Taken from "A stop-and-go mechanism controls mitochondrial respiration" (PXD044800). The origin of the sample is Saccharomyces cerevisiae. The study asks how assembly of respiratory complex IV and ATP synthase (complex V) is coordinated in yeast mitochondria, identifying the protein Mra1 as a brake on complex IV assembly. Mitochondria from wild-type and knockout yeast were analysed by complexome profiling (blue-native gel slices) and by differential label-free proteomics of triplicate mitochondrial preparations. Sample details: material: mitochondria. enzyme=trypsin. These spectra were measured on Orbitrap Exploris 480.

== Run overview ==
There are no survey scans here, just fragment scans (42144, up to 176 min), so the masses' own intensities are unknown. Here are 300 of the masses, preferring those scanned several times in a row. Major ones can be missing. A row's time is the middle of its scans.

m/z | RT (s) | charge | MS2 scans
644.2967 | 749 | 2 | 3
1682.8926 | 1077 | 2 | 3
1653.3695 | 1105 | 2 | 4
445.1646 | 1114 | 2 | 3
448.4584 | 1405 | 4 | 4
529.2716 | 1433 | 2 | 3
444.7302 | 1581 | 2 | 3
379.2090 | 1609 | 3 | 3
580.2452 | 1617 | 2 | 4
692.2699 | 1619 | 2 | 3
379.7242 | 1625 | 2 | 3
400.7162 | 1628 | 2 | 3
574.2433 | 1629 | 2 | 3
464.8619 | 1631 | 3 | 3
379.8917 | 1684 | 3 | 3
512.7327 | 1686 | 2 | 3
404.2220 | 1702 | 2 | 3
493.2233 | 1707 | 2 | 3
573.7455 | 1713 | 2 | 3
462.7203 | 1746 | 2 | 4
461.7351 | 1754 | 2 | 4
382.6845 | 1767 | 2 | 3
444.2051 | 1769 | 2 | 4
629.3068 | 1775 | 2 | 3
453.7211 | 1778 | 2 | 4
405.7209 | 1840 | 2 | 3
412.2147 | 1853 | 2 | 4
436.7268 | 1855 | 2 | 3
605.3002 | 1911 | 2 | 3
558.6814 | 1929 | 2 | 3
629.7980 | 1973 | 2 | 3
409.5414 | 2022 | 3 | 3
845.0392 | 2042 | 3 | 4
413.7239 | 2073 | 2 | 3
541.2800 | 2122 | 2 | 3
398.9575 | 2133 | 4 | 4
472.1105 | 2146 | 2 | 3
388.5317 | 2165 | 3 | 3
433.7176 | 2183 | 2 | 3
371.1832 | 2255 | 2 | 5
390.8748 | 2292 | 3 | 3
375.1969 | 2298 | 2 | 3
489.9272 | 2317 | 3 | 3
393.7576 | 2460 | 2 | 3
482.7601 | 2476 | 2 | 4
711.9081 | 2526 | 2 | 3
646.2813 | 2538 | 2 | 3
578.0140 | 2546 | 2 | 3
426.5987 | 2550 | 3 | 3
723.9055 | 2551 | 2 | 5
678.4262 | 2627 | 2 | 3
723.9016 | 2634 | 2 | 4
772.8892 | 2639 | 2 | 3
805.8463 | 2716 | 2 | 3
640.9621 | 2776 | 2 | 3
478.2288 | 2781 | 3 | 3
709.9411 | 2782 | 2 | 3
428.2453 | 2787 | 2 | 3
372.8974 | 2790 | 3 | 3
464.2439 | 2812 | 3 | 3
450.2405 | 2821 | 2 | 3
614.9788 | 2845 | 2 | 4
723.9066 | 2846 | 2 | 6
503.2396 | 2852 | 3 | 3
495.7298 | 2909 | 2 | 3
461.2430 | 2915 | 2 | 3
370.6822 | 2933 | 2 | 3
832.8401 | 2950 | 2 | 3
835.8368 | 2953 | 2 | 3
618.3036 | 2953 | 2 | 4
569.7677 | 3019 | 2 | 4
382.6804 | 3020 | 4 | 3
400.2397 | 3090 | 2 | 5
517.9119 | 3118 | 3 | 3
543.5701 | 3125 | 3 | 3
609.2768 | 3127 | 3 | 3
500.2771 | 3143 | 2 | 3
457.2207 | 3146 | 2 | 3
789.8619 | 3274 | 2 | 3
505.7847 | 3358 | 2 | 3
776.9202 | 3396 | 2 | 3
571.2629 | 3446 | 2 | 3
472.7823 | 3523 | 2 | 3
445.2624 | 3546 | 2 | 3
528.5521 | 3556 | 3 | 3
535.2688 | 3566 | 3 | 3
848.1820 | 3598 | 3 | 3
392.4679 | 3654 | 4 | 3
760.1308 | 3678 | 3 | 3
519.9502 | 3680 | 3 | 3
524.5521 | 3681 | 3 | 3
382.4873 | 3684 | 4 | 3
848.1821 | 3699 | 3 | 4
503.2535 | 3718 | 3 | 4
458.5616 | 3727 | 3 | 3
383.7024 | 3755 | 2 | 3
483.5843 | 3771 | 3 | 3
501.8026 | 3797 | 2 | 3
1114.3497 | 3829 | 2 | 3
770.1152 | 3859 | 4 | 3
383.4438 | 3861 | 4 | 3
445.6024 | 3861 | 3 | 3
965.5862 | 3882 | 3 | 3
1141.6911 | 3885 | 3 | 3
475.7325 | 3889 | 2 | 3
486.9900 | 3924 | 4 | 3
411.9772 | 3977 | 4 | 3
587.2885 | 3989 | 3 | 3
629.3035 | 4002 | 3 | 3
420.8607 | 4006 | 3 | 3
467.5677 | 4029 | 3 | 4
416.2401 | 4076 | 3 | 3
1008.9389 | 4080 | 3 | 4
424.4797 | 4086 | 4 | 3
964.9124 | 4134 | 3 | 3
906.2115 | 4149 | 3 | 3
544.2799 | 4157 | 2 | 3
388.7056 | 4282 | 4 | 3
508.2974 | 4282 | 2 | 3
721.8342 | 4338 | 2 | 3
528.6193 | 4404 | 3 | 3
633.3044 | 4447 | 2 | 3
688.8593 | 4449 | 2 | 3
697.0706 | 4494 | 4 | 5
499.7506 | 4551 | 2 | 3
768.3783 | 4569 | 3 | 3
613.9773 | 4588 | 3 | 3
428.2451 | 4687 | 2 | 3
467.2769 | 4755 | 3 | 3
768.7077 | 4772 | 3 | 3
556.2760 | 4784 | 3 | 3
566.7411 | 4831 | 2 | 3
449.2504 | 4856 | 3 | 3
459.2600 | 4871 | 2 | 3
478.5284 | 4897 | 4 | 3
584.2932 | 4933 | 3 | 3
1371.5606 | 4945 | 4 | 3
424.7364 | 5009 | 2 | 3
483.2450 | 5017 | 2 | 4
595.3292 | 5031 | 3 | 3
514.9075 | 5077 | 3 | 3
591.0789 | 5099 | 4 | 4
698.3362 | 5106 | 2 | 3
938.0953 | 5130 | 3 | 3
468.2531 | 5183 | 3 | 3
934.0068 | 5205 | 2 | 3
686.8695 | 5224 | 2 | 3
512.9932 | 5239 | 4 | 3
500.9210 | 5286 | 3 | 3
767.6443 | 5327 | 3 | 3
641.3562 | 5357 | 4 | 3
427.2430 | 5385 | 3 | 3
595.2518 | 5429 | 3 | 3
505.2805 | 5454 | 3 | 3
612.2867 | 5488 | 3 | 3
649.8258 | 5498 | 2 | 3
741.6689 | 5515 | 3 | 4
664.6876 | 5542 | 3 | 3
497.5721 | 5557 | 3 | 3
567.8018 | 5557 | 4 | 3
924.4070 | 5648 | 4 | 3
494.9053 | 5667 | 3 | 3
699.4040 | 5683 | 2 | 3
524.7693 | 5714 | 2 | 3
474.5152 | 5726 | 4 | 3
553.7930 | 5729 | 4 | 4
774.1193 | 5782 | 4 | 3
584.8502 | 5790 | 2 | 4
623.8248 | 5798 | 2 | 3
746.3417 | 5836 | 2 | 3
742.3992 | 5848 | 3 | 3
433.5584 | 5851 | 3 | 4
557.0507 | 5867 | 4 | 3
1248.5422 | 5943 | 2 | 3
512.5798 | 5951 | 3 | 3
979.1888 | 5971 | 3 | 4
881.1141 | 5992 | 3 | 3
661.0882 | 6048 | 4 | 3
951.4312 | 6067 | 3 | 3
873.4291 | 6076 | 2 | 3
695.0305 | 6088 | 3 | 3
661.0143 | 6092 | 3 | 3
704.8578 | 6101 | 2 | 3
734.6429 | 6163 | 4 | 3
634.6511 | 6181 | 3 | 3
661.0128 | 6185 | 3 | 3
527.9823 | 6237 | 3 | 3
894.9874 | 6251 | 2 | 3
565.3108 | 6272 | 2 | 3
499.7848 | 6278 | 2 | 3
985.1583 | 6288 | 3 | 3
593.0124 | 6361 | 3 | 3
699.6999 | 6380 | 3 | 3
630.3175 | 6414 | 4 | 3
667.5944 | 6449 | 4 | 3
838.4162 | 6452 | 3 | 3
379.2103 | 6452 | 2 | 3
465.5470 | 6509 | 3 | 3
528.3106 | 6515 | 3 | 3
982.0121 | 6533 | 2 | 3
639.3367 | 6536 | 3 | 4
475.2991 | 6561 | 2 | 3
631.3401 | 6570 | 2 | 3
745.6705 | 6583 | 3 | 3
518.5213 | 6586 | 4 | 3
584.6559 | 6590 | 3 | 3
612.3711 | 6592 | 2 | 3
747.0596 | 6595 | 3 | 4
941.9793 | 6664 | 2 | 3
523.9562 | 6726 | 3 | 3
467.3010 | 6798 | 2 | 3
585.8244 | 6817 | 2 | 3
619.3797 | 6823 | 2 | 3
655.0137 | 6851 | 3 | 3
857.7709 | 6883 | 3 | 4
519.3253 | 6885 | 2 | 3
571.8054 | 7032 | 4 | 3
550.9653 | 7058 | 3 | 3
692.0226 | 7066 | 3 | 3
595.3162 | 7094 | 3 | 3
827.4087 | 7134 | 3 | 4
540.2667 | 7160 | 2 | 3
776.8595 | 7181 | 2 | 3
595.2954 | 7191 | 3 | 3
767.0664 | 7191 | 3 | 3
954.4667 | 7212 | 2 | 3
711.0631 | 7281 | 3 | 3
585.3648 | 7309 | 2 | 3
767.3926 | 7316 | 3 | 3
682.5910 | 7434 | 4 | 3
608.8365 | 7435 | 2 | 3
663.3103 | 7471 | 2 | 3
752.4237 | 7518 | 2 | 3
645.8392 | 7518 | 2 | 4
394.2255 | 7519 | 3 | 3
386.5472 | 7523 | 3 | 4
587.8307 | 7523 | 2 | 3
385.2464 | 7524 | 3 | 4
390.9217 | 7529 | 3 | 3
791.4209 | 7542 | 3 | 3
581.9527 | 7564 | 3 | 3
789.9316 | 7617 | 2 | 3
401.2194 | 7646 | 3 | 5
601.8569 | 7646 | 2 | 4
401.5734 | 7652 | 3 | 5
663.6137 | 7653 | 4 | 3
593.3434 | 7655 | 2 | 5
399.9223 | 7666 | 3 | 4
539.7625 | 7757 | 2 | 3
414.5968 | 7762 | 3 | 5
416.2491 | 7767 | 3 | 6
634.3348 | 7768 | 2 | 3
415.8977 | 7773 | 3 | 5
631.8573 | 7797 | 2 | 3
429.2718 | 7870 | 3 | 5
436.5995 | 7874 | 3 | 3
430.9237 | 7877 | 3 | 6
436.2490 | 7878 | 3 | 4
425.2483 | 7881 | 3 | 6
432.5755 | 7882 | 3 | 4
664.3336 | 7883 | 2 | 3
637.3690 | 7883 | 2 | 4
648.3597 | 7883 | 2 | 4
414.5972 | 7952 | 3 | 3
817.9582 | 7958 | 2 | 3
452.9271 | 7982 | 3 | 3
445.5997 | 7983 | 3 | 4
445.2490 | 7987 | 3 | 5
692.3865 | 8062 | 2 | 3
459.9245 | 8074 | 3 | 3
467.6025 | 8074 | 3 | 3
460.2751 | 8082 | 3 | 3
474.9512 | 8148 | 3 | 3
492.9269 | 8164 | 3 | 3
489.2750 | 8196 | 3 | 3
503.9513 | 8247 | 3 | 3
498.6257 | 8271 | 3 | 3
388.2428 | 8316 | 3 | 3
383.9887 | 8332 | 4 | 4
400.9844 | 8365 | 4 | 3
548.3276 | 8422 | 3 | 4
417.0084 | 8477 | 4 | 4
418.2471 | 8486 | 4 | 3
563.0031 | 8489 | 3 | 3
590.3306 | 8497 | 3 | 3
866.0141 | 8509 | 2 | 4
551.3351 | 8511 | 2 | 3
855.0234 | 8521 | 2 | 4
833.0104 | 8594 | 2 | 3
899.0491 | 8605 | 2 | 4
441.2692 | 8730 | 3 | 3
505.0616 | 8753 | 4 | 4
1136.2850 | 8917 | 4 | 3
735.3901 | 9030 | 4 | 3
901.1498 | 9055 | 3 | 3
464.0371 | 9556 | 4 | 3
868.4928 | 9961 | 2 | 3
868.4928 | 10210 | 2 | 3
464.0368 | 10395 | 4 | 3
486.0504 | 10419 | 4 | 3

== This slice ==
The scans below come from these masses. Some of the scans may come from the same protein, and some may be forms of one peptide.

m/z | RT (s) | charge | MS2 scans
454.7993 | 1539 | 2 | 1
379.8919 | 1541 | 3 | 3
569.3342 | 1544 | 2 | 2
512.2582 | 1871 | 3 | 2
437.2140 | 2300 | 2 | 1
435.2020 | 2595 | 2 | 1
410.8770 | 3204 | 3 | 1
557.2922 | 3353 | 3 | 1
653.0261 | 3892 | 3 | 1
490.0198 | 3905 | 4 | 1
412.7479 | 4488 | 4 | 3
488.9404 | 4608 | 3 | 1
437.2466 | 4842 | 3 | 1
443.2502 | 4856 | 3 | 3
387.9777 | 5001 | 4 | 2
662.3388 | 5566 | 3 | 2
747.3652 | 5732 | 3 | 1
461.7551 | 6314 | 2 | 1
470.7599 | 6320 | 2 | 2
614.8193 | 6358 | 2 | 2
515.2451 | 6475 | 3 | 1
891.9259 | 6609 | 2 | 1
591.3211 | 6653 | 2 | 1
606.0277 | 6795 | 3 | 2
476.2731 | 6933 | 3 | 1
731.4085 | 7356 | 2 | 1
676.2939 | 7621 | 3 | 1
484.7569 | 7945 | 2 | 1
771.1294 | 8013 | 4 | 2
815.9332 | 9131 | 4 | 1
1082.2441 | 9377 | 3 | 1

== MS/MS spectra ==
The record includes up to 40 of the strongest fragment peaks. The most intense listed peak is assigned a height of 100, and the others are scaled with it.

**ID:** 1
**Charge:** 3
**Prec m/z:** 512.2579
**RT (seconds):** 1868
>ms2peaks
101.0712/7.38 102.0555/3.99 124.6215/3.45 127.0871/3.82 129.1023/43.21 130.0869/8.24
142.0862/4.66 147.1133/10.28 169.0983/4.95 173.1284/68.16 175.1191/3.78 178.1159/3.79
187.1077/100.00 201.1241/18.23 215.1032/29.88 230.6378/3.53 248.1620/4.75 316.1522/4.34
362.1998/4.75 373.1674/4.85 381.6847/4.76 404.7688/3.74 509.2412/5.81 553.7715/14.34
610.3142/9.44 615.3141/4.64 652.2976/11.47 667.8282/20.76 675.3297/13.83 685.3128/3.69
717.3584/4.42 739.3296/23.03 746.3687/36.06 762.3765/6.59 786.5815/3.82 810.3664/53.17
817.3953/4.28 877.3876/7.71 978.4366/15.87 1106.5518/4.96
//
Ranked matches: {"TVDIKTDNKDEEK": "confident"}
Peak identities: 102.0555: immonium E, 129.1023: y1-H2O, 130.0869: y1-NH3, 147.1133: y1, 173.1284: a2, 201.1241: b2, 316.1522: b3, 373.1674: y6-NH3 2+, 381.6847: y6 2+, 553.7715: y9 2+, 610.3142: y10 2+, 667.8282: y11 2+, 717.3584: y12 2+, 762.3765: y6, 877.3876: y7, 978.4366: y8, 1106.5518: y9

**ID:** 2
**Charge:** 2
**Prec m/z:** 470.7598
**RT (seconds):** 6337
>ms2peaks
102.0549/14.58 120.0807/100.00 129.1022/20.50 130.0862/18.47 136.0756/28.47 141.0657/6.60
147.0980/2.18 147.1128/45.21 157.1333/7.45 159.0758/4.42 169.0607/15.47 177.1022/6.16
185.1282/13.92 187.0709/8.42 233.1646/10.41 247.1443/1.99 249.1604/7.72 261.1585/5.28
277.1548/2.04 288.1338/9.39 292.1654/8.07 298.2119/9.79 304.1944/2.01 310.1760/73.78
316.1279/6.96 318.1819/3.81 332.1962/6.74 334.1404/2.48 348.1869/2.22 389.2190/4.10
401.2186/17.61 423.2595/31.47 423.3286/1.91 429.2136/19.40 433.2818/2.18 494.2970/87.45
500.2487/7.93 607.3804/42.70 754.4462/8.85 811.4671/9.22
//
Ranked matches: {"EGFLALYK": "confident"}
Peak identities: 102.0549: a1, 120.0807: immonium F, 129.1022: y1-H2O, 130.0862: y1-NH3, 136.0756: immonium Y, 147.1128: y1, 157.1333: internal-LA-CO, 159.0758: a2, 169.0607: b2-H2O, 185.1282: internal-LA, 187.0709: b2, 233.1646: internal-FL-CO, 249.1604: internal-LY-CO, 261.1585: internal-FL, 277.1548: internal-LY, 292.1654: y2-H2O, 298.2119: internal-LAL, 304.1944: y5 2+, 310.1760: y2, 316.1279: b3-H2O, 318.1819: internal-GFL, 332.1962: internal-FLA, 334.1404: b3, 389.2190: internal-GFLA, 423.2595: y3, 429.2136: b4-H2O, 494.2970: y4, 500.2487: b5-H2O, 607.3804: y5, 754.4462: y6, 811.4671: y7

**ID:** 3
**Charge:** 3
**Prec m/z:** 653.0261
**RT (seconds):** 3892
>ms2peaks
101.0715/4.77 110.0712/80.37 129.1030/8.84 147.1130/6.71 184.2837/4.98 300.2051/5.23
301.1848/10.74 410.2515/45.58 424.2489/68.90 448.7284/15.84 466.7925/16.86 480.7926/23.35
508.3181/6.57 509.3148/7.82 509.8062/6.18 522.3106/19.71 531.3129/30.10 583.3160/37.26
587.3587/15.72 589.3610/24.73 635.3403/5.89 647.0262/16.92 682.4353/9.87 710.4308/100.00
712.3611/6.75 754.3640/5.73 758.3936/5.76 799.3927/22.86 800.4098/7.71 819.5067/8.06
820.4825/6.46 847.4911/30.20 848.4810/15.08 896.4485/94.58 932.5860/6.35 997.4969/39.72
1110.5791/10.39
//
Ranked matches: {"IRLQAQHLTPSEPNAGPK": "confident"}
Peak identities: 101.0715: immonium Q, 110.0712: immonium H, 129.1030: y1-H2O, 147.1130: y1, 301.1848: y3, 424.2489: b7 2+, 448.7284: y9 2+, 480.7926: b8 2+, 522.3106: b9-H2O 2+, 531.3129: b9 2+, 583.3160: y6, 647.0262: parent-H2O 3+, 682.4353: a6, 710.4308: b6, 712.3611: y7, 799.3927: y8, 847.4911: b7, 896.4485: y9, 997.4969: y10, 1110.5791: y11

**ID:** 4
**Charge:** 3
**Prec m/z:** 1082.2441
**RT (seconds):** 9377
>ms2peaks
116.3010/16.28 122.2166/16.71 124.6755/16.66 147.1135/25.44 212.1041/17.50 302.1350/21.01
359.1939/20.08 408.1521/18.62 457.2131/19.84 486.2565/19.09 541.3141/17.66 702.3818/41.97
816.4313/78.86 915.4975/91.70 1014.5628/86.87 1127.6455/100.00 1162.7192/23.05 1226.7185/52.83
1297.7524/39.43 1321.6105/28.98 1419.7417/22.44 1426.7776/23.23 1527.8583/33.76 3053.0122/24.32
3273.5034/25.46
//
Ranked matches: {"ESGIVSTGNTFVAGVGAGITEAVLVVNPMEVVK": "fairly confident"}
Peak identities: 147.1135: y1, 212.1041: internal-NP, 302.1350: internal-TEA, 457.2131: internal-PMEV, 486.2565: b5, 702.3818: y6, 816.4313: y7, 915.4975: y8, 1014.5628: y9, 1127.6455: y10, 1226.7185: y11, 1297.7524: y12, 1426.7776: y13, 1527.8583: y14

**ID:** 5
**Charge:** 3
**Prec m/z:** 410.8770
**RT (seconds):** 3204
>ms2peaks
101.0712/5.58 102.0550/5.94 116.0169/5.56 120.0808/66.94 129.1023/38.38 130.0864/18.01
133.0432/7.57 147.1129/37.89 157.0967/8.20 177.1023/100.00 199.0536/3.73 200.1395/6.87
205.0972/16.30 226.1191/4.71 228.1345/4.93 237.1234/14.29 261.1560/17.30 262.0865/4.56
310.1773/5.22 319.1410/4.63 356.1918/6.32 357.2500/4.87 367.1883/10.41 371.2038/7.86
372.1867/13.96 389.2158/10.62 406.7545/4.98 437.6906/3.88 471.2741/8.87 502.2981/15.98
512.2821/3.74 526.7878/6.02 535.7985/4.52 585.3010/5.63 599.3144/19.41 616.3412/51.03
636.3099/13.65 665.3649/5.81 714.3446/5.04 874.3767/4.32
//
Ranked matches: {"C[Carbamidomethyl]EEGRLEPLK": "confident"}
Peak identities: 102.0550: immonium E, 129.1023: y1-H2O, 130.0864: y1-NH3, 133.0432: a1, 147.1129: y1, 262.0865: a2, 357.2500: y3, 406.7545: y7 2+, 437.6906: b7 2+, 471.2741: y8 2+, 526.7878: y9-H2O 2+, 535.7985: y9 2+, 874.3767: b7

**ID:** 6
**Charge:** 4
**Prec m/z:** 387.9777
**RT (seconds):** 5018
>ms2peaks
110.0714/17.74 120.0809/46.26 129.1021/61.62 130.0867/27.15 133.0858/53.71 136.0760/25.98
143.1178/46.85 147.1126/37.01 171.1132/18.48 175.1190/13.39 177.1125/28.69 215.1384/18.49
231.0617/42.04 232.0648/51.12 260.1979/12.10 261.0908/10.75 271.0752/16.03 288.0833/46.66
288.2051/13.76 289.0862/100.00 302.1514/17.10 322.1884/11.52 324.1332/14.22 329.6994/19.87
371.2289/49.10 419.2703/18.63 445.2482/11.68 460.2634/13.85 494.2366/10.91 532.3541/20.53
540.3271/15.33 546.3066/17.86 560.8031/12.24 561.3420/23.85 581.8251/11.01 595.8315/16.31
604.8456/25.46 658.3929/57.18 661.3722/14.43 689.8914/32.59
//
Ranked matches: {"VAGIEHVK[Carbamidomethyl]PPGFIK": "tentative", "VAGIEH[Carbamidomethyl]VKPPGFIK": "doubtful"}
The peaks do not settle the modification site.
Peak identities, taking the likeliest candidate: 110.0714: immonium H, 120.0809: immonium F, 129.1021: y1-H2O, 130.0867: y1-NH3, 143.1178: a2, 147.1126: y1, 171.1132: b2, 260.1979: y2, 302.1514: internal-PGF, 329.6994: y6 2+, 460.2634: y12 3+, 540.3271: y9 2+, 561.3420: y5, 595.8315: y10-H2O 2+, 604.8456: y10 2+, 658.3929: y6, 661.3722: y11 2+, 689.8914: y12 2+

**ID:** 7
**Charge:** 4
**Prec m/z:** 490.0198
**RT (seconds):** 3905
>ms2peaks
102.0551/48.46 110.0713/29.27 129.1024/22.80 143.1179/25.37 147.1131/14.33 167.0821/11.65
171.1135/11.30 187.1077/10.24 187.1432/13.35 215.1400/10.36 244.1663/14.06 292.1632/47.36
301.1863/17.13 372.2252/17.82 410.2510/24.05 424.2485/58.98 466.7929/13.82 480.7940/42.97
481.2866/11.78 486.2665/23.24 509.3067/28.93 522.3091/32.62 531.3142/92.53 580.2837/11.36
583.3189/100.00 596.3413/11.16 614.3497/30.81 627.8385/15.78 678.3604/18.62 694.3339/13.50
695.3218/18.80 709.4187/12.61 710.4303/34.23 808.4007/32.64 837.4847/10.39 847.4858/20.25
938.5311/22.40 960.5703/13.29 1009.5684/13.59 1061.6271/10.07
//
Same neutral mass as scan 3, at another charge and at about the same time. Recurring here: that scan's b6, b7, b7 2+, b8 2+, b9 2+, y1, y3 and y6.
Ranked matches: {"IRLQAQHLTPSEPNAGPK": "confident"}
Peak identities: 102.0551: immonium E, 110.0713: immonium H, 129.1024: y1-H2O, 147.1131: y1, 187.1432: internal-LT-CO, 215.1400: internal-LT, 244.1663: y2, 292.1632: y6 2+, 301.1863: y3, 372.2252: y4, 424.2485: b7 2+, 480.7940: b8 2+, 486.2665: y5, 522.3091: b9-H2O 2+, 531.3142: b9 2+, 583.3189: y6, 614.3497: b11-H2O 2+, 710.4303: b6, 847.4858: b7, 960.5703: b8, 1061.6271: b9

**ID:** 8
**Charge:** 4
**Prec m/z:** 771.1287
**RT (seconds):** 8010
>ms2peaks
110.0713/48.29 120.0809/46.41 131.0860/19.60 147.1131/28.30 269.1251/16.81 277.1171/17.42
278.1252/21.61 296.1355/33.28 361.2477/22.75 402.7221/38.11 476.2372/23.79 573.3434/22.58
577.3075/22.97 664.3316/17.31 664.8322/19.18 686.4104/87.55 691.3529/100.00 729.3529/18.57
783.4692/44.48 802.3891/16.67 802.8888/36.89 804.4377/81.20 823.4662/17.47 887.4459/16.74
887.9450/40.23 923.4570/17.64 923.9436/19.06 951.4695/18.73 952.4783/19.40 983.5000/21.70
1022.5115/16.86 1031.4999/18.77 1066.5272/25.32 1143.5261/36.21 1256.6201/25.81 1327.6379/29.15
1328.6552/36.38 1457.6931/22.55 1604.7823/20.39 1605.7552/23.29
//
Ranked matches: {"ASHPAINLM[Oxidation]AGGTAGLFEALC[Carbamidomethyl]C[Carbamidomethyl]HPLDTIK": "confident"}
Peak identities: 110.0713: immonium H, 120.0809: immonium F, 147.1131: y1, 277.1171: internal-FE, 278.1252: b3-H2O, 296.1355: b3, 361.2477: y3, 402.7221: b8 2+, 476.2372: b9 2+, 577.3075: b6, 664.3316: y11 2+, 664.8322: y11 2+ isotope, 686.4104: y6, 691.3529: b7, 802.3891: y13 2+, 804.4377: b8, 823.4662: y7, 887.4459: y15 2+, 951.4695: b9, 952.4783: b9 isotope, 983.5000: y8, 1022.5115: b10, 1143.5261: y9, 1256.6201: y10, 1327.6379: y11

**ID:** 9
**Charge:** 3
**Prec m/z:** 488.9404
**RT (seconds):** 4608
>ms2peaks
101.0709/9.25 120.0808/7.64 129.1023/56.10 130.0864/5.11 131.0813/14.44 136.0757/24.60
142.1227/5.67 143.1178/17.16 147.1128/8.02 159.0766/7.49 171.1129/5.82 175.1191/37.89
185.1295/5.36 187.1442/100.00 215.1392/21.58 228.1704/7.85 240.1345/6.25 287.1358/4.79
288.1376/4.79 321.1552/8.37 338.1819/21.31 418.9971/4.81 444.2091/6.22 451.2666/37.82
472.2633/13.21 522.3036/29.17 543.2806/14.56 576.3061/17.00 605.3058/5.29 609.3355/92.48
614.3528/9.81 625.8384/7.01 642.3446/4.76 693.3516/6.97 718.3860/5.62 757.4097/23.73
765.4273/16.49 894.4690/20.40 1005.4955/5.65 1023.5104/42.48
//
Ranked matches: {"TIVKEEGVSALYR": "confident"}
Peak identities: 131.0813: internal-SA-CO, 136.0757: immonium Y, 159.0766: internal-SA, 175.1191: y1, 185.1295: internal-AL, 187.1442: a2, 215.1392: b2, 228.1704: internal-VK, 321.1552: y2-NH3, 338.1819: y2, 444.2091: internal-KEEG, 451.2666: y3, 472.2633: b9 2+, 522.3036: y4, 576.3061: y10 2+, 609.3355: y5, 625.8384: y11 2+, 757.4097: b7, 765.4273: y7, 894.4690: y8, 1005.4955: y9-H2O, 1023.5104: y9

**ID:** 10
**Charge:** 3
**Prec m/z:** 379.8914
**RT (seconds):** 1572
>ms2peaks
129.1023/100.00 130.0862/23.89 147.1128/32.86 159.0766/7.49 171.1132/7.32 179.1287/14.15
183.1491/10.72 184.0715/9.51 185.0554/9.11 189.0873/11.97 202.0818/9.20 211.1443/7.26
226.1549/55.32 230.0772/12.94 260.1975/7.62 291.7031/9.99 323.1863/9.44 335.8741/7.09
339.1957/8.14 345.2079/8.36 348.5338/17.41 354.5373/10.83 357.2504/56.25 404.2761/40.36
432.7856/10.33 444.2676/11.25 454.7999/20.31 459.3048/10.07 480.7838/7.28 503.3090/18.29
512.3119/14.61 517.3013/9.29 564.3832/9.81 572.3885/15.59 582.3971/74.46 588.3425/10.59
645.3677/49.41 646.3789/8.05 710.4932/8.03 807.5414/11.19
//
Ranked matches: {"NDTPKPKPLK": "confident"}
Peak identities: 129.1023: y1-H2O, 130.0862: y1-NH3, 147.1128: y1, 179.1287: y3 2+, 183.1491: internal-PL-CO, 202.0818: a2, 211.1443: internal-PL, 226.1549: internal-PK, 230.0772: b2, 260.1975: y2, 291.7031: y5 2+, 357.2504: y3, 404.2761: y7 2+, 454.7999: y8 2+, 503.3090: y9-H2O 2+, 512.3119: y9 2+, 582.3971: y5, 710.4932: y6, 807.5414: y7

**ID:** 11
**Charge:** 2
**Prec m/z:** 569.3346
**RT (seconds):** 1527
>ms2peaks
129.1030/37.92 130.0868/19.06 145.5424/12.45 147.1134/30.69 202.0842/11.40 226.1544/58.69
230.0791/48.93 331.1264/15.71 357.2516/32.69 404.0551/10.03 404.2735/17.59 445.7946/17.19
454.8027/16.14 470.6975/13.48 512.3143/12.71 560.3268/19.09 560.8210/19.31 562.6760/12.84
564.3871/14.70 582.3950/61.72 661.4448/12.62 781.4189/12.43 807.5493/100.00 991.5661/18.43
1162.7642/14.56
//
The same neutral mass as scan 10, in a different charge state. The peaks in common include scan 10's b2, y1, y3, y5, y7, y7 2+, y8 2+ and y9 2+.
Ranked matches: {"NDTPKPKPLK": "confident"}
Peak identities: 129.1030: y1-H2O, 130.0868: y1-NH3, 147.1134: y1, 202.0842: a2, 226.1544: internal-PK, 230.0791: b2, 331.1264: b3, 357.2516: y3, 404.2735: y7 2+, 445.7946: y8-H2O 2+, 454.8027: y8 2+, 512.3143: y9 2+, 560.3268: parent-H2O 2+, 560.8210: parent-NH3 2+, 582.3950: y5, 661.4448: internal-PKPKPL, 781.4189: b7, 807.5493: y7, 991.5661: b9

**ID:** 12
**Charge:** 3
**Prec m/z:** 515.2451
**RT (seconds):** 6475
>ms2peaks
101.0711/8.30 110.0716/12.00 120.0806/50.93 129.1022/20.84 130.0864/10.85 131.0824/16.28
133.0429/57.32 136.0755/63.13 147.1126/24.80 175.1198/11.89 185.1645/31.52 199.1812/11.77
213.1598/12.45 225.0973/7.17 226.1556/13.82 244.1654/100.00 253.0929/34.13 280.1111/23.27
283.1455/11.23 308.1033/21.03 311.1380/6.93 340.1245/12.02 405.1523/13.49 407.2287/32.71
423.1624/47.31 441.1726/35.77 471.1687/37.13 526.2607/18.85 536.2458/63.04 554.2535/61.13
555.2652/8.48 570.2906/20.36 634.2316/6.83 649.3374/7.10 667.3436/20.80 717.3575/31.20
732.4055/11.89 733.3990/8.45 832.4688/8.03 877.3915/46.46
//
Ranked matches: {"DHSTLIC[Carbamidomethyl]FYYPK": "confident"}
Peak identities: 110.0716: immonium H, 120.0806: immonium F, 129.1022: y1-H2O, 130.0864: y1-NH3, 133.0429: immonium C(cam), 136.0755: immonium Y, 147.1126: y1, 225.0973: a2, 226.1556: y2-H2O, 244.1654: y2, 253.0929: b2, 280.1111: internal-C[Carbamidomethyl]F-CO, 283.1455: internal-FY-CO, 308.1033: internal-C[Carbamidomethyl]F, 311.1380: internal-FY, 340.1245: b3, 407.2287: y3, 423.1624: b4-H2O, 441.1726: b4, 471.1687: internal-C[Carbamidomethyl]FY, 526.2607: a5, 536.2458: b5-H2O, 554.2535: b5, 570.2906: y4, 634.2316: internal-C[Carbamidomethyl]FYY, 667.3436: b6, 717.3575: y5, 877.3915: y6

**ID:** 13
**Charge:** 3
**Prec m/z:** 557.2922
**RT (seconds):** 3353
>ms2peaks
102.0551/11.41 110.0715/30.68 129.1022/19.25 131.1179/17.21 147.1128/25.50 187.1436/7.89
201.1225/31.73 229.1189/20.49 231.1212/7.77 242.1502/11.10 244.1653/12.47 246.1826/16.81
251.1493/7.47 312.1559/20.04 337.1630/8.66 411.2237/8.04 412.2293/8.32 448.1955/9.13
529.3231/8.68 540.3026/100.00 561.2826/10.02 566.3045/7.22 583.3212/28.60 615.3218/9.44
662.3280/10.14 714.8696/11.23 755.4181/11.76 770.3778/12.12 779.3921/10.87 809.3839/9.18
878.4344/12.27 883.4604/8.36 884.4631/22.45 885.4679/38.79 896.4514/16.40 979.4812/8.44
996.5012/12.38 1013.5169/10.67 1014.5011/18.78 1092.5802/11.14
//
Against scan 7, the neutral mass is about 287.20 Da lighter. Shared peaks include scan 7's y1, y2 and y6.
Ranked matches: {"LQAQHLT[Dehydrated]PSEPNAGPK": "leaning", "LQAQHLTPS[Dehydrated]EPNAGPK": "doubtful", "LQAQHLTPSE[Dehydrated]PNAGPK": "doubtful"}
The peaks do not settle the modification site.
Peak identities, taking the likeliest candidate: 102.0551: immonium E, 110.0715: immonium H, 129.1022: y1-H2O, 147.1128: y1, 242.1502: b2, 244.1653: y2, 337.1630: internal-AQH, 561.2826: b5-NH3, 566.3045: y6-NH3, 583.3212: y6, 615.3218: y12 2+, 714.8696: y14 2+, 770.3778: y15-NH3 2+, 878.4344: y9-H2O, 896.4514: y9, 979.4812: y10, 1092.5802: y11

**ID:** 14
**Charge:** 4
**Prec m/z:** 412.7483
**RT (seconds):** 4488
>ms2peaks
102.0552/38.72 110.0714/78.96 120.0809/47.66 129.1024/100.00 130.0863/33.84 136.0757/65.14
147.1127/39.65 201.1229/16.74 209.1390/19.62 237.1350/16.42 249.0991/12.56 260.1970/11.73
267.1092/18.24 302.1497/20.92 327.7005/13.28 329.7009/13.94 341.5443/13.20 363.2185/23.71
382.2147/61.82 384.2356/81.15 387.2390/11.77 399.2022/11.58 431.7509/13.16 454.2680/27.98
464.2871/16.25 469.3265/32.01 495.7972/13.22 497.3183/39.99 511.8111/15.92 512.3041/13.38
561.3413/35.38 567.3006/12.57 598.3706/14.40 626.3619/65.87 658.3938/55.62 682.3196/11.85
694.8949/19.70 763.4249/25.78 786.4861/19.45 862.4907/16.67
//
Ranked matches: {"RVAGIEHVKPPGFIK": "confident"}
Peak identities: 102.0552: immonium E, 110.0714: immonium H, 120.0809: b2-NH3 2+, 129.1024: y1-H2O, 130.0863: y1-NH3, 147.1127: y1, 209.1390: internal-HV-CO, 237.1350: internal-HV, 249.0991: internal-EH-H2O, 260.1970: y2, 267.1092: internal-EH, 302.1497: internal-PGF, 329.7009: y6 2+, 341.5443: y9 3+, 363.2185: b10 3+, 382.2147: b7 2+, 384.2356: b4, 399.2022: internal-PPGF, 431.7509: b8 2+, 464.2871: y4, 469.3265: a5, 495.7972: b9 2+, 497.3183: b5, 511.8111: y9 2+, 561.3413: y5, 598.3706: a6, 626.3619: b6, 658.3938: y6, 694.8949: b13 2+, 763.4249: b7, 786.4861: y7, 862.4907: b8

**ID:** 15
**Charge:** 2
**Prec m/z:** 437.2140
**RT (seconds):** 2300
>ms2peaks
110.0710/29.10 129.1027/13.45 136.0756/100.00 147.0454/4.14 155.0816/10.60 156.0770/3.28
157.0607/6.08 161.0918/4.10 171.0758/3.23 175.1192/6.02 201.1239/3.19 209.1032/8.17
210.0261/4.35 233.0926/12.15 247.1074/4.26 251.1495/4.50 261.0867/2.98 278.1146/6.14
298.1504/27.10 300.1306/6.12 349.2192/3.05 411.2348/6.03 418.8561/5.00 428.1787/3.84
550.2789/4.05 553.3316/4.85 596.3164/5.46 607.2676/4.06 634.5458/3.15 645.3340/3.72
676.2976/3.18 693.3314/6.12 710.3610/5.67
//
Ranked matches: {"YNNAIHAA": "confident"}
Peak identities: 110.0710: immonium H, 136.0756: immonium Y, 161.0918: y2, 209.1032: internal-HA, 251.1495: internal-IH, 261.0867: b2-NH3, 278.1146: b2, 298.1504: y3, 300.1306: internal-NNA, 411.2348: y4, 596.3164: y6, 693.3314: y7-NH3, 710.3610: y7

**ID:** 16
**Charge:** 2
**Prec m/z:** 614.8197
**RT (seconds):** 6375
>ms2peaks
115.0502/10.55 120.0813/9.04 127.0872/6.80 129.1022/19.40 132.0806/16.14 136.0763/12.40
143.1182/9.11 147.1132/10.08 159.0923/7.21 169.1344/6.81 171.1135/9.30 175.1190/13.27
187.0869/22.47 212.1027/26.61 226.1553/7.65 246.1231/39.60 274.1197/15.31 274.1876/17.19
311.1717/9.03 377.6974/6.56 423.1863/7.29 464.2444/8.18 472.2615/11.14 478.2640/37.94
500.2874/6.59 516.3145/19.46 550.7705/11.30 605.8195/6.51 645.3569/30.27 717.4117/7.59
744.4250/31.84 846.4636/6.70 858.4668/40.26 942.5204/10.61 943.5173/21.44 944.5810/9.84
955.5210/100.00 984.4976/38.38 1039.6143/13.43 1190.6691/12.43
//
Ranked matches: {"SWPNVEIEVR": "confident"}
Peak identities: 159.0923: immonium W, 175.1190: y1, 212.1027: internal-PN, 246.1231: a2, 274.1197: b2, 274.1876: y2, 311.1717: internal-PNV, 478.2640: y8 2+, 516.3145: y4, 605.8195: parent-H2O 2+, 645.3569: y5, 744.4250: y6, 858.4668: y7, 955.5210: y8

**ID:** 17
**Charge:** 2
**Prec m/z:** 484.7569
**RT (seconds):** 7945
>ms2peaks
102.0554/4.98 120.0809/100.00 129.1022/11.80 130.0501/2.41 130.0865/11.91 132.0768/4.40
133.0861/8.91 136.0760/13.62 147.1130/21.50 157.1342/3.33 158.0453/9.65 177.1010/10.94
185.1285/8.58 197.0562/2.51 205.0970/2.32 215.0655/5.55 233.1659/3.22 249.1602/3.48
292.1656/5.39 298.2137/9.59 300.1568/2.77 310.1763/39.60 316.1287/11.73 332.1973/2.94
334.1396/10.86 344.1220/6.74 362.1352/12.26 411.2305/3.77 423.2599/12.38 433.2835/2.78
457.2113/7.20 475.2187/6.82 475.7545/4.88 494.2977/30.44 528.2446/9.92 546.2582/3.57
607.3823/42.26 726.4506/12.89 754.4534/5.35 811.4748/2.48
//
Relative to scan 2, this peptide measures about 27.99 Da heavier. Shared peaks include scan 2's y1, y2, y3, y4, y5, y6 and y7. Moved by the same mass: scan 2's b2 to 215.0655, b3 to 362.1352.
Ranked matches: {"[Formyl]-EGFLALYK": "fairly confident"}
Peak identities: 102.0554: immonium E, 120.0809: immonium F, 129.1022: y1-H2O, 130.0501: a1, 130.0865: y1-NH3, 136.0760: immonium Y, 147.1130: y1, 157.1342: internal-LA-CO, 158.0453: b1, 177.1010: internal-GF-CO, 185.1285: internal-LA, 197.0562: b2-H2O, 205.0970: internal-GF, 215.0655: b2, 292.1656: y2-H2O, 298.2137: internal-LAL, 310.1763: y2, 332.1973: internal-FLA, 334.1396: a3, 344.1220: b3-H2O, 362.1352: b3, 423.2599: y3, 457.2113: b4-H2O, 475.2187: b4, 475.7545: parent-H2O 2+, 494.2977: y4, 528.2446: b5-H2O, 546.2582: b5, 607.3823: y5, 754.4534: y6, 811.4748: y7

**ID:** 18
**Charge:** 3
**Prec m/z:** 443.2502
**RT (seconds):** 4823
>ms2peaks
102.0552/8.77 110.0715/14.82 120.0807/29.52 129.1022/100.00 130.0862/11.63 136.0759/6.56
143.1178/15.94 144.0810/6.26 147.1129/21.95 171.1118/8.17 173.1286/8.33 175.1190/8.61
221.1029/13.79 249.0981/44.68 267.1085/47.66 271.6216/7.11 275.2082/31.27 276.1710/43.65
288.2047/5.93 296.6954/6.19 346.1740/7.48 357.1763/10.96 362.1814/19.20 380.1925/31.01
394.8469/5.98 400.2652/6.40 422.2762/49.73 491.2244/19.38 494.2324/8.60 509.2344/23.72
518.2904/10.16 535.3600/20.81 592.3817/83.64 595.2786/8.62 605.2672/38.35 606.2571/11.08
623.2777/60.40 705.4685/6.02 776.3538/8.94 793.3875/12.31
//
Ranked matches: {"EHLENLGIFKK": "confident"}
Peak identities: 102.0552: a1, 110.0715: immonium H, 120.0807: immonium F, 129.1022: y1-H2O, 130.0862: y1-NH3, 143.1178: internal-LG-CO, 147.1129: y1, 171.1118: internal-LG, 249.0981: b2-H2O, 267.1085: b2, 275.2082: y2, 276.1710: internal-FK, 296.6954: y5 2+, 357.1763: internal-LEN, 362.1814: b3-H2O, 380.1925: b3, 422.2762: y3, 491.2244: b4-H2O, 494.2324: internal-HLEN, 509.2344: b4, 535.3600: y4, 592.3817: y5, 605.2672: b5-H2O, 606.2571: b5-NH3, 623.2777: b5, 705.4685: y6, 776.3538: b7-NH3, 793.3875: b7

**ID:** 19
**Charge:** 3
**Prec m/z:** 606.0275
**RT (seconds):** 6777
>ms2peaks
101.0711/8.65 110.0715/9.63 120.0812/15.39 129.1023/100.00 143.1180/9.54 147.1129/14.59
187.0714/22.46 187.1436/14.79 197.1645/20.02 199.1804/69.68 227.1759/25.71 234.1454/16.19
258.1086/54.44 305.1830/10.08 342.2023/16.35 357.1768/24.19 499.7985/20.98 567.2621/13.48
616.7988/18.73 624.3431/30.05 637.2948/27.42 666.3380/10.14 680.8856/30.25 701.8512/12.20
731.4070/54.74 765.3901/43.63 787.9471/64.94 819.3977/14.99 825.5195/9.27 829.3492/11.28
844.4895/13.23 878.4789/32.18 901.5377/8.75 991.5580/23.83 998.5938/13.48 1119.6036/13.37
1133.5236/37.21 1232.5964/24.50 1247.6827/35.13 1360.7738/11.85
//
Ranked matches: {"KIITIGAQLLKEEGFR": "confident"}
Peak identities: 101.0711: immonium Q, 120.0812: immonium F, 187.0714: internal-EG, 199.1804: internal-II-CO, 227.1759: internal-II, 624.3431: y11 2+, 637.2948: y5, 680.8856: y12 2+, 731.4070: y13 2+, 765.3901: y6, 787.9471: y14 2+, 825.5195: b8, 844.4895: y15 2+, 878.4789: y7, 991.5580: y8, 1119.6036: y9, 1247.6827: y11, 1360.7738: y12

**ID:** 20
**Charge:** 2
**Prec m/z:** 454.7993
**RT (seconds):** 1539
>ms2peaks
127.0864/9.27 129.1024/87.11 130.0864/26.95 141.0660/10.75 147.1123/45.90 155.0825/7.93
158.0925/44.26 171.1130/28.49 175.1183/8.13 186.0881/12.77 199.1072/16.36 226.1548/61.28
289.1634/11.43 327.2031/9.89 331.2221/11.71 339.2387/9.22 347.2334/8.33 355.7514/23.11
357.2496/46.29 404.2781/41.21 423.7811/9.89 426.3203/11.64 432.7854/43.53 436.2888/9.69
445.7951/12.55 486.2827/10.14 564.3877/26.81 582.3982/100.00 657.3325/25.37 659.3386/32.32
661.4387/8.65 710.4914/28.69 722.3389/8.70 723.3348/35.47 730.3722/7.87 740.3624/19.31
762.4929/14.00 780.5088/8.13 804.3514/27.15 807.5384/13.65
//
Against scan 10, this peptide measures about 229.07 Da lighter. Shared peaks include that scan's y1, y3, y5, y6, y7 and y7 2+.
Ranked matches: {"TPKPKPLK": "confident"}
Peak identities: 129.1024: y1-H2O, 130.0864: y1-NH3, 147.1123: y1, 171.1130: a2, 199.1072: b2, 226.1548: internal-PK, 327.2031: b3, 339.2387: y3-H2O, 347.2334: y6-NH3 2+, 355.7514: y6 2+, 357.2496: y3, 404.2781: y7 2+, 436.2888: internal-PKPL, 445.7951: parent-H2O 2+, 582.3982: y5, 661.4387: internal-PKPKPL, 710.4914: y6, 762.4929: b7, 807.5384: y7

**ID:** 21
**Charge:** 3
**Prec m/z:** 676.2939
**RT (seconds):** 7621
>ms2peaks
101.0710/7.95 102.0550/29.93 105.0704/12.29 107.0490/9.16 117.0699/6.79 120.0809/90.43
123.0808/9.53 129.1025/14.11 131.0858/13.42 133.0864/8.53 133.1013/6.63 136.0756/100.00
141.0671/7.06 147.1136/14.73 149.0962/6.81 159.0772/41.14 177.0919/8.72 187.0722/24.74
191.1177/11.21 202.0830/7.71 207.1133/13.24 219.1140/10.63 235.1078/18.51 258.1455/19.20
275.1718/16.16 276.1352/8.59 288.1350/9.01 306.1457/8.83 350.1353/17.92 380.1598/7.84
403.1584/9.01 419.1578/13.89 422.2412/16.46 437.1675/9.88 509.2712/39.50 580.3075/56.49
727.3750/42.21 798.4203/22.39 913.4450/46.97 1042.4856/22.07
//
Ranked matches: {"DAYSFASNEEDAFASFQK": "confident"}
Peak identities: 101.0710: immonium Q, 102.0550: immonium E, 120.0809: immonium F, 129.1025: y1-H2O, 136.0756: immonium Y, 147.1136: y1, 159.0772: a2, 187.0722: b2, 191.1177: internal-FA-CO, 202.0830: internal-SN, 207.1133: internal-AY-CO, 219.1140: internal-FA, 235.1078: internal-AY, 258.1455: y2-NH3, 275.1718: y2, 276.1352: internal-FQ, 288.1350: internal-SFA-H2O, 306.1457: internal-SFA, 350.1353: b3, 419.1578: b4-H2O, 422.2412: y3, 437.1675: b4, 509.2712: y4, 580.3075: y5, 727.3750: y6, 798.4203: y7, 913.4450: y8, 1042.4856: y9

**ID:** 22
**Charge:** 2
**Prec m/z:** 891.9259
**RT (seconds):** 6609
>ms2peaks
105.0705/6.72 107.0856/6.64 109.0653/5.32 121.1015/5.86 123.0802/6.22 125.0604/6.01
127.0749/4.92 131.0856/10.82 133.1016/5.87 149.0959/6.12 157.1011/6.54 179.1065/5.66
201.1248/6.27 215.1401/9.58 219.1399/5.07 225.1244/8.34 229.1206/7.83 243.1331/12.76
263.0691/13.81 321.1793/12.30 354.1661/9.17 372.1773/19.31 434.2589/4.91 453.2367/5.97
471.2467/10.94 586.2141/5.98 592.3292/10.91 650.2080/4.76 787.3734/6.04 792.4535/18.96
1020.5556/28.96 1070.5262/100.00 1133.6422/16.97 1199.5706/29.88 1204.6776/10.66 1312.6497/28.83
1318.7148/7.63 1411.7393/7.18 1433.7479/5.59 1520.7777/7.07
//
Ranked matches: {"M[Oxidation]DSDGGAIEVSLSAISSK": "confident"}
Peak identities: 263.0691: b2, 321.1793: y3, 434.2589: y4, 586.2141: b7-CH4SO, 592.3292: y6, 650.2080: b7, 1020.5556: y10, 1133.6422: y11, 1204.6776: y12, 1318.7148: y14, 1433.7479: y15, 1520.7777: y16

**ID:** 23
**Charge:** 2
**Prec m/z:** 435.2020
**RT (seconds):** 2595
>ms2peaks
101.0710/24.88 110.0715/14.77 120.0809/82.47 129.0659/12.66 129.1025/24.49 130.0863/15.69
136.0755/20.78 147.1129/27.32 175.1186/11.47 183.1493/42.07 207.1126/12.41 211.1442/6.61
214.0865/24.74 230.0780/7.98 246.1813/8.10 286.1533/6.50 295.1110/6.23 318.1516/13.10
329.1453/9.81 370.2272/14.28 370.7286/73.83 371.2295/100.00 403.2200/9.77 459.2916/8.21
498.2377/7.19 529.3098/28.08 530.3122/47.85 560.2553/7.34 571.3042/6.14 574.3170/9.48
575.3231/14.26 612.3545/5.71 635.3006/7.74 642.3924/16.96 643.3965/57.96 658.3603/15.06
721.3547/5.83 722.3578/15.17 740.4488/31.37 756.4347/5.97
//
Ranked matches: {"AYHFM[Oxidation]GK": "tentative"}
Peak identities: 110.0715: immonium H, 120.0809: immonium F, 129.1025: y1-H2O, 130.0863: y1-NH3, 136.0755: immonium Y, 147.1129: y1, 207.1126: a2, 286.1533: y5-CH4SO 2+, 318.1516: y5 2+, 498.2377: y4, 635.3006: y5

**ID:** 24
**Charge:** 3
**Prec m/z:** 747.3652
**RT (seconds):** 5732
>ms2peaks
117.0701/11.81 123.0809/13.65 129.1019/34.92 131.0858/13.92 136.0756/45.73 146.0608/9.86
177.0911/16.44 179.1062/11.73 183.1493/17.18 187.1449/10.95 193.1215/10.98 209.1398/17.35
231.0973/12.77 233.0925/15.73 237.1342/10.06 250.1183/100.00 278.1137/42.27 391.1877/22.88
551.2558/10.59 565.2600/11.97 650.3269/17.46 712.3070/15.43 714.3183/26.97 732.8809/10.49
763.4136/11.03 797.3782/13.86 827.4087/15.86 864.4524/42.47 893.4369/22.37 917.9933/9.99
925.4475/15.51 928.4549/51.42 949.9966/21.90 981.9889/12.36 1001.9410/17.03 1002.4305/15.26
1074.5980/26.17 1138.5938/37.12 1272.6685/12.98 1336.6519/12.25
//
Ranked matches: {"NYIASYKDM[Oxidation]PITIYQM[Oxidation]TR": "fairly confident"}
Peak identities: 136.0756: immonium Y, 250.1183: a2, 278.1137: b2, 551.2558: y4, 650.3269: y5-CH4SO, 714.3183: y5, 763.4136: y6-CH4SO, 827.4087: y6, 864.4524: y7-CH4SO, 925.4475: y15 2+, 928.4549: y7, 981.9889: y16 2+, 1074.5980: y9-CH4SO, 1138.5938: y9, 1336.6519: y11-CH4SO

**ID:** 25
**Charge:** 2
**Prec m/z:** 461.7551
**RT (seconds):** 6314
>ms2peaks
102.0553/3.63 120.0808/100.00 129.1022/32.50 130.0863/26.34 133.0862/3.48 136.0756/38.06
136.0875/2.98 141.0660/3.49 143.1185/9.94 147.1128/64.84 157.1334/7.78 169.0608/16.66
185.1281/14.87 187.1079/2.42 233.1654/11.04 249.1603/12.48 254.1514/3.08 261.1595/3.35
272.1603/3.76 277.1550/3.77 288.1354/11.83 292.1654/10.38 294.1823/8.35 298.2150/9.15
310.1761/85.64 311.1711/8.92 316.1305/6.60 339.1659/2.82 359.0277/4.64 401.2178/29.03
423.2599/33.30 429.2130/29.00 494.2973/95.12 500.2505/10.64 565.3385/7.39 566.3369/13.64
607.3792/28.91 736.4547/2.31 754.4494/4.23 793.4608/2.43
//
Relative to scan 2, the neutral mass is about 18.01 Da lighter. The peaks in common include that scan's y1, y2, y3, y4, y5 and y6. Shifted by that mass: scan 2's b2 to 169.0608, b3 to 316.1305.
Ranked matches: {"[Glu->pyro-Glu]-EGFLALYK": "leaning"}
Peak identities: 102.0553: immonium E, 120.0808: immonium F, 129.1022: y1-H2O, 130.0863: y1-NH3, 136.0756: immonium Y, 141.0660: a2, 147.1128: y1, 157.1334: internal-LA-CO, 169.0608: b2, 185.1281: internal-LA, 233.1654: internal-FL-CO, 249.1603: internal-LY-CO, 261.1595: internal-FL, 277.1550: internal-LY, 288.1354: a3, 292.1654: y2-H2O, 298.2150: internal-LAL, 310.1761: y2, 316.1305: b3, 401.2178: a4, 423.2599: y3, 429.2130: b4, 494.2973: y4, 500.2505: b5, 607.3792: y5, 754.4494: y6

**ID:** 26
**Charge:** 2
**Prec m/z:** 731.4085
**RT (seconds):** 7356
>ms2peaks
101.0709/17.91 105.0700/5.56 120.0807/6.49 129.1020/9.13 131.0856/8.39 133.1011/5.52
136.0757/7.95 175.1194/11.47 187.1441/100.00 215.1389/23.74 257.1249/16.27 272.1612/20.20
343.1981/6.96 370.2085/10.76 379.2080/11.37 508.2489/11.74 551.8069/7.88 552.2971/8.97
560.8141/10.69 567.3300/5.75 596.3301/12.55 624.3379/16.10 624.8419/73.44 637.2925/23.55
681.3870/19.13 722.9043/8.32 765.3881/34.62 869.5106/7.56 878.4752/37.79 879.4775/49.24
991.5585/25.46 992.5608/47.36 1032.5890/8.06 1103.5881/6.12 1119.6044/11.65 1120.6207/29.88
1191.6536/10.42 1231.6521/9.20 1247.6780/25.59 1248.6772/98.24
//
Against scan 19, the neutral mass is about 354.26 Da lighter. The peaks in common include scan 19's y5, y6, y7, y8, y9, y11 and y11 2+.
Ranked matches: {"TIGAQLLKEEGFR": "confident"}
Peak identities: 101.0709: immonium Q, 120.0807: immonium F, 175.1194: y1, 187.1441: a2, 215.1389: b2, 257.1249: internal-GAQ, 272.1612: b3, 343.1981: b4, 370.2085: internal-IGAQ, 379.2080: y3, 508.2489: y4, 551.8069: y9-NH3 2+, 624.3379: y11 2+, 637.2925: y5, 722.9043: parent-NH3 2+, 765.3881: y6, 878.4752: y7, 991.5585: y8, 1119.6044: y9, 1247.6780: y11

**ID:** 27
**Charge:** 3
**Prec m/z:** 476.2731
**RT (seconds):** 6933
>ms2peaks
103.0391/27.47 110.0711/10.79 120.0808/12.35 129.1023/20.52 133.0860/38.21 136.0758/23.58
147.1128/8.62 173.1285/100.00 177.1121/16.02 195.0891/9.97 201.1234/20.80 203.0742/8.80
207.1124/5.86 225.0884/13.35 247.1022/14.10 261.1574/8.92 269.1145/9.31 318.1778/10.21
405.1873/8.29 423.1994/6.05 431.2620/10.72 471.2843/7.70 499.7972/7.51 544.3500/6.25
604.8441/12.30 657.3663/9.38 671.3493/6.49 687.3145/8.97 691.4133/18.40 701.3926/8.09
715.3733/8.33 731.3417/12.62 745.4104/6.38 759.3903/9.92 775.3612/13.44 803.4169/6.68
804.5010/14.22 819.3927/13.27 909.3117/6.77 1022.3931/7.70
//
Ranked matches: {"SIEVGHIFLLGNK": "confident"}
Peak identities: 110.0711: immonium H, 120.0808: immonium F, 129.1023: y1-H2O, 147.1128: y1, 173.1285: a2, 195.0891: internal-GH, 201.1234: b2, 261.1574: y2, 318.1778: y3, 423.1994: internal-EVGH, 431.2620: y4, 471.2843: y8 2+, 499.7972: y9 2+, 544.3500: y5, 604.8441: y11-H2O 2+, 691.4133: y6, 804.5010: y7

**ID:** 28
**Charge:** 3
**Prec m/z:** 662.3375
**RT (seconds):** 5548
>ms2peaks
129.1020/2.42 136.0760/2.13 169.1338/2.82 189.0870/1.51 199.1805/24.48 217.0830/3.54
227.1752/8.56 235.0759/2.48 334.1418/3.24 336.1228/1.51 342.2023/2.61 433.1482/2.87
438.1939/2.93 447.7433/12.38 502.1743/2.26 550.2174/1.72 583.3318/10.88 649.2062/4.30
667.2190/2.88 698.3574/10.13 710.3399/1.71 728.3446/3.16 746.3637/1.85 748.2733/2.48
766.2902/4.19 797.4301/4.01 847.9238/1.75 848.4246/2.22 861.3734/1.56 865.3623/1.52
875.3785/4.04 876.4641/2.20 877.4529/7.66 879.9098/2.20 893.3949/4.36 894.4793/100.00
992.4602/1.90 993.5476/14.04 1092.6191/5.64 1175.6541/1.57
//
Ranked matches: not identified

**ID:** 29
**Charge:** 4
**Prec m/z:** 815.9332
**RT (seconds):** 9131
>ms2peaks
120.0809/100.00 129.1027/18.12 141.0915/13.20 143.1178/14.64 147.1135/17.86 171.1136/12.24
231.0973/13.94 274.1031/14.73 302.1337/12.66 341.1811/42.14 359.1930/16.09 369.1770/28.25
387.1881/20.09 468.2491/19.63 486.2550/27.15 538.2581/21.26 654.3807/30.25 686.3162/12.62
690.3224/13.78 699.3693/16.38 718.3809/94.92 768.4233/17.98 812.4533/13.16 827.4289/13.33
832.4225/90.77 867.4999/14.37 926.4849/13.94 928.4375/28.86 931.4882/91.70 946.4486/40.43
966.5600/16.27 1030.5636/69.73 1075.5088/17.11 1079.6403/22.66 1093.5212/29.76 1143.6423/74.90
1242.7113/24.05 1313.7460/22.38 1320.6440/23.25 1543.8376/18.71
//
Compared with scan 4, the neutral mass is about 15.99 Da heavier. The peaks in common include that scan's b5 and y1. Shifted by that mass: that scan's y6 to 718.3809, y7 to 832.4225, y8 to 931.4882, y9 to 1030.5636, y10 to 1143.6423.
Ranked matches: {"ESGIVSTGNTFVAGVGAGITEAVLVVNPM[Oxidation]EVVK": "fairly confident"}
Peak identities: 120.0809: immonium F, 129.1027: y1-H2O, 143.1178: internal-GI-CO, 147.1135: y1, 171.1136: internal-GI, 231.0973: internal-TE, 274.1031: b3, 302.1337: internal-TEA, 359.1930: a4, 369.1770: b4-H2O, 387.1881: b4, 468.2491: b5-H2O, 486.2550: b5, 654.3807: y6-CH4SO, 718.3809: y6, 768.4233: y7-CH4SO, 832.4225: y7, 928.4375: b10-H2O, 931.4882: y8, 946.4486: b10, 966.5600: y9-CH4SO, 1030.5636: y9, 1075.5088: b11-H2O, 1079.6403: y10-CH4SO, 1093.5212: b11, 1143.6423: y10, 1242.7113: y11, 1313.7460: y12, 1320.6440: b14, 1543.8376: y14

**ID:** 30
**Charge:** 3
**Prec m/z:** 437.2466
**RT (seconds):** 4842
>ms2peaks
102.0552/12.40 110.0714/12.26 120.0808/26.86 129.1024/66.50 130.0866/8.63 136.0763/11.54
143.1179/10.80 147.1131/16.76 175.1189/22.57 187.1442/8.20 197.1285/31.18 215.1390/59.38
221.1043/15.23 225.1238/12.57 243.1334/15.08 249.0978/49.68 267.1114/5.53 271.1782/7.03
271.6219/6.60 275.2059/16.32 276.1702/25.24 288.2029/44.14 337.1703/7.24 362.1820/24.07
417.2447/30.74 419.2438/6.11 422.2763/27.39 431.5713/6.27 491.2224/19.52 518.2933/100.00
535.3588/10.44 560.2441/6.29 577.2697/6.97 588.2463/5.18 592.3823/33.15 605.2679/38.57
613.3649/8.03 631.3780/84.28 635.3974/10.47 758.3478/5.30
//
Ranked matches: {"[Glu->pyro-Glu]-EHLENLGIFKK": "doubtful"}
Peak identities: 102.0552: immonium E, 110.0714: immonium H, 120.0808: immonium F, 129.1024: y1-H2O, 130.0866: y1-NH3, 147.1131: y1, 221.1043: a2, 249.0978: b2, 275.2059: y2, 362.1820: b3, 422.2763: y3, 431.5713: parent-NH3 3+, 491.2224: b4, 535.3588: y4, 577.2697: a5, 588.2463: b5-NH3, 592.3823: y5, 605.2679: b5, 758.3478: b7-NH3

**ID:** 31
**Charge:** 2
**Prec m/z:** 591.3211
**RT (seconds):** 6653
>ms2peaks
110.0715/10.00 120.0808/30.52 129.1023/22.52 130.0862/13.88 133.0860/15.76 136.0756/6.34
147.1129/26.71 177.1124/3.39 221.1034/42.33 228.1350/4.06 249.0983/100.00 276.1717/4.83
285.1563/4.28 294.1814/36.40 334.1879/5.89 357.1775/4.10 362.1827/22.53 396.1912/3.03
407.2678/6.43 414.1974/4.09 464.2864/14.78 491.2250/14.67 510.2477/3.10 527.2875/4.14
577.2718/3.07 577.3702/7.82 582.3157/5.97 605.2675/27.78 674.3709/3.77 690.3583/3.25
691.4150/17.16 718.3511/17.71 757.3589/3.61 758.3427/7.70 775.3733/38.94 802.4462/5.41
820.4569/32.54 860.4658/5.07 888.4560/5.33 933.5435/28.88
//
Ranked matches: {"[Glu->pyro-Glu]-EHLENLGIFK": "leaning"}
Peak identities: 110.0715: immonium H, 120.0808: immonium F, 129.1023: y1-H2O, 130.0862: y1-NH3, 147.1129: y1, 221.1034: a2, 228.1350: internal-NL, 249.0983: b2, 276.1717: y2-H2O, 285.1563: internal-NLG, 294.1814: y2, 334.1879: a3, 357.1775: internal-LEN, 362.1827: b3, 407.2678: y3, 414.1974: internal-ENLG, 464.2864: y4, 491.2250: b4, 527.2875: y9-NH3 2+, 577.2718: a5, 577.3702: y5, 582.3157: parent-H2O 2+, 605.2675: b5, 690.3583: a6, 691.4150: y6, 718.3511: b6, 757.3589: b7-H2O, 758.3427: b7-NH3, 775.3733: b7, 802.4462: y7-H2O, 820.4569: y7, 860.4658: a8, 888.4560: b8, 933.5435: y8

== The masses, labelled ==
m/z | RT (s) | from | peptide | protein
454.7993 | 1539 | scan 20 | TPKPKPLK | SFC1
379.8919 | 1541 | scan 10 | NDTPKPKPLK | SFC1
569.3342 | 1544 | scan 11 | NDTPKPKPLK | SFC1
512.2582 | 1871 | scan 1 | TVDIKTDNKDEEK | ATP19
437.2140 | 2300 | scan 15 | YNNAIHAA | SFC1
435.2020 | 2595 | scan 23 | AYHFM[Oxidation]GK (uncertain) | ATP19, if the peptide is right
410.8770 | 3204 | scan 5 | C[Carbamidomethyl]EEGRLEPLK | AIM10
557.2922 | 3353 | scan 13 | LQAQHLT[Dehydrated]PSEPNAGPK (site uncertain) | SFC1
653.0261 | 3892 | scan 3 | IRLQAQHLTPSEPNAGPK | SFC1
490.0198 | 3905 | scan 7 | IRLQAQHLTPSEPNAGPK | SFC1
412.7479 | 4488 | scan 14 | RVAGIEHVKPPGFIK | SFC1
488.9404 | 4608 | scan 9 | TIVKEEGVSALYR | SFC1
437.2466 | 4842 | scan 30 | [Glu->pyro-Glu]-EHLENLGIFKK (only a guess) | SFC1, if the peptide is right
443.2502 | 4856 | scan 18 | EHLENLGIFKK | SFC1
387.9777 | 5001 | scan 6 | VAGIEHVK[Carbamidomethyl]PPGFIK (uncertain) | SFC1, if the peptide is right
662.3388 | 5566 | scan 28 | unknown | -
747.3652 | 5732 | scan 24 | NYIASYKDM[Oxidation]PITIYQM[Oxidation]TR | AIM10
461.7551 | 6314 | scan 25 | [Glu->pyro-Glu]-EGFLALYK (uncertain) | SFC1, if the peptide is right
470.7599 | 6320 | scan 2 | EGFLALYK | SFC1
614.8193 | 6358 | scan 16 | SWPNVEIEVR | AIM10
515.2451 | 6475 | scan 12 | DHSTLIC[Carbamidomethyl]FYYPK | AIM10
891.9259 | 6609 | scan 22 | M[Oxidation]DSDGGAIEVSLSAISSK | AIM10
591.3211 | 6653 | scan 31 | [Glu->pyro-Glu]-EHLENLGIFK (uncertain) | SFC1, if the peptide is right
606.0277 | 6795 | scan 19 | KIITIGAQLLKEEGFR | SFC1
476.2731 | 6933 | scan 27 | SIEVGHIFLLGNK | AIM10
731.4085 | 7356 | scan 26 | TIGAQLLKEEGFR | SFC1
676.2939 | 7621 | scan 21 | DAYSFASNEEDAFASFQK | AIM10
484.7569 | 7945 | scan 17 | [Formyl]-EGFLALYK | SFC1
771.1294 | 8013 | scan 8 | ASHPAINLM[Oxidation]AGGTAGLFEALC[Carbamidomethyl]C[Carbamidomethyl]HPLDTIK | SFC1
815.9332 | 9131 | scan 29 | ESGIVSTGNTFVAGVGAGITEAVLVVNPM[Oxidation]EVVK | SFC1
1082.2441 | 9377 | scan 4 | ESGIVSTGNTFVAGVGAGITEAVLVVNPMEVVK | SFC1

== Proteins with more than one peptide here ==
- Scans 2, 3, 4, 7, 8, 9, 10, 11, 13, 14, 15, 17, 18, 19, 20, 26 and 29: 13 peptides of Succinate/fumarate mitochondrial transporter (SFC1, P33303). These scans cover residues 7-35, 43-57, 66-73, 104-162, 164-176, 258-273 and 302-322 of its 322 residues. Scans 6, 25, 30 and 31 may belong here too.
- Scans 5, 12, 16, 21, 22, 24 and 27: 7 peptides of Probable proline--tRNA ligase, mitochondrial (AIM10, P39965). These scans cover residues 68-85, 126-143, 165-182, 265-276, 368-390 and 514-523 of its 576 residues.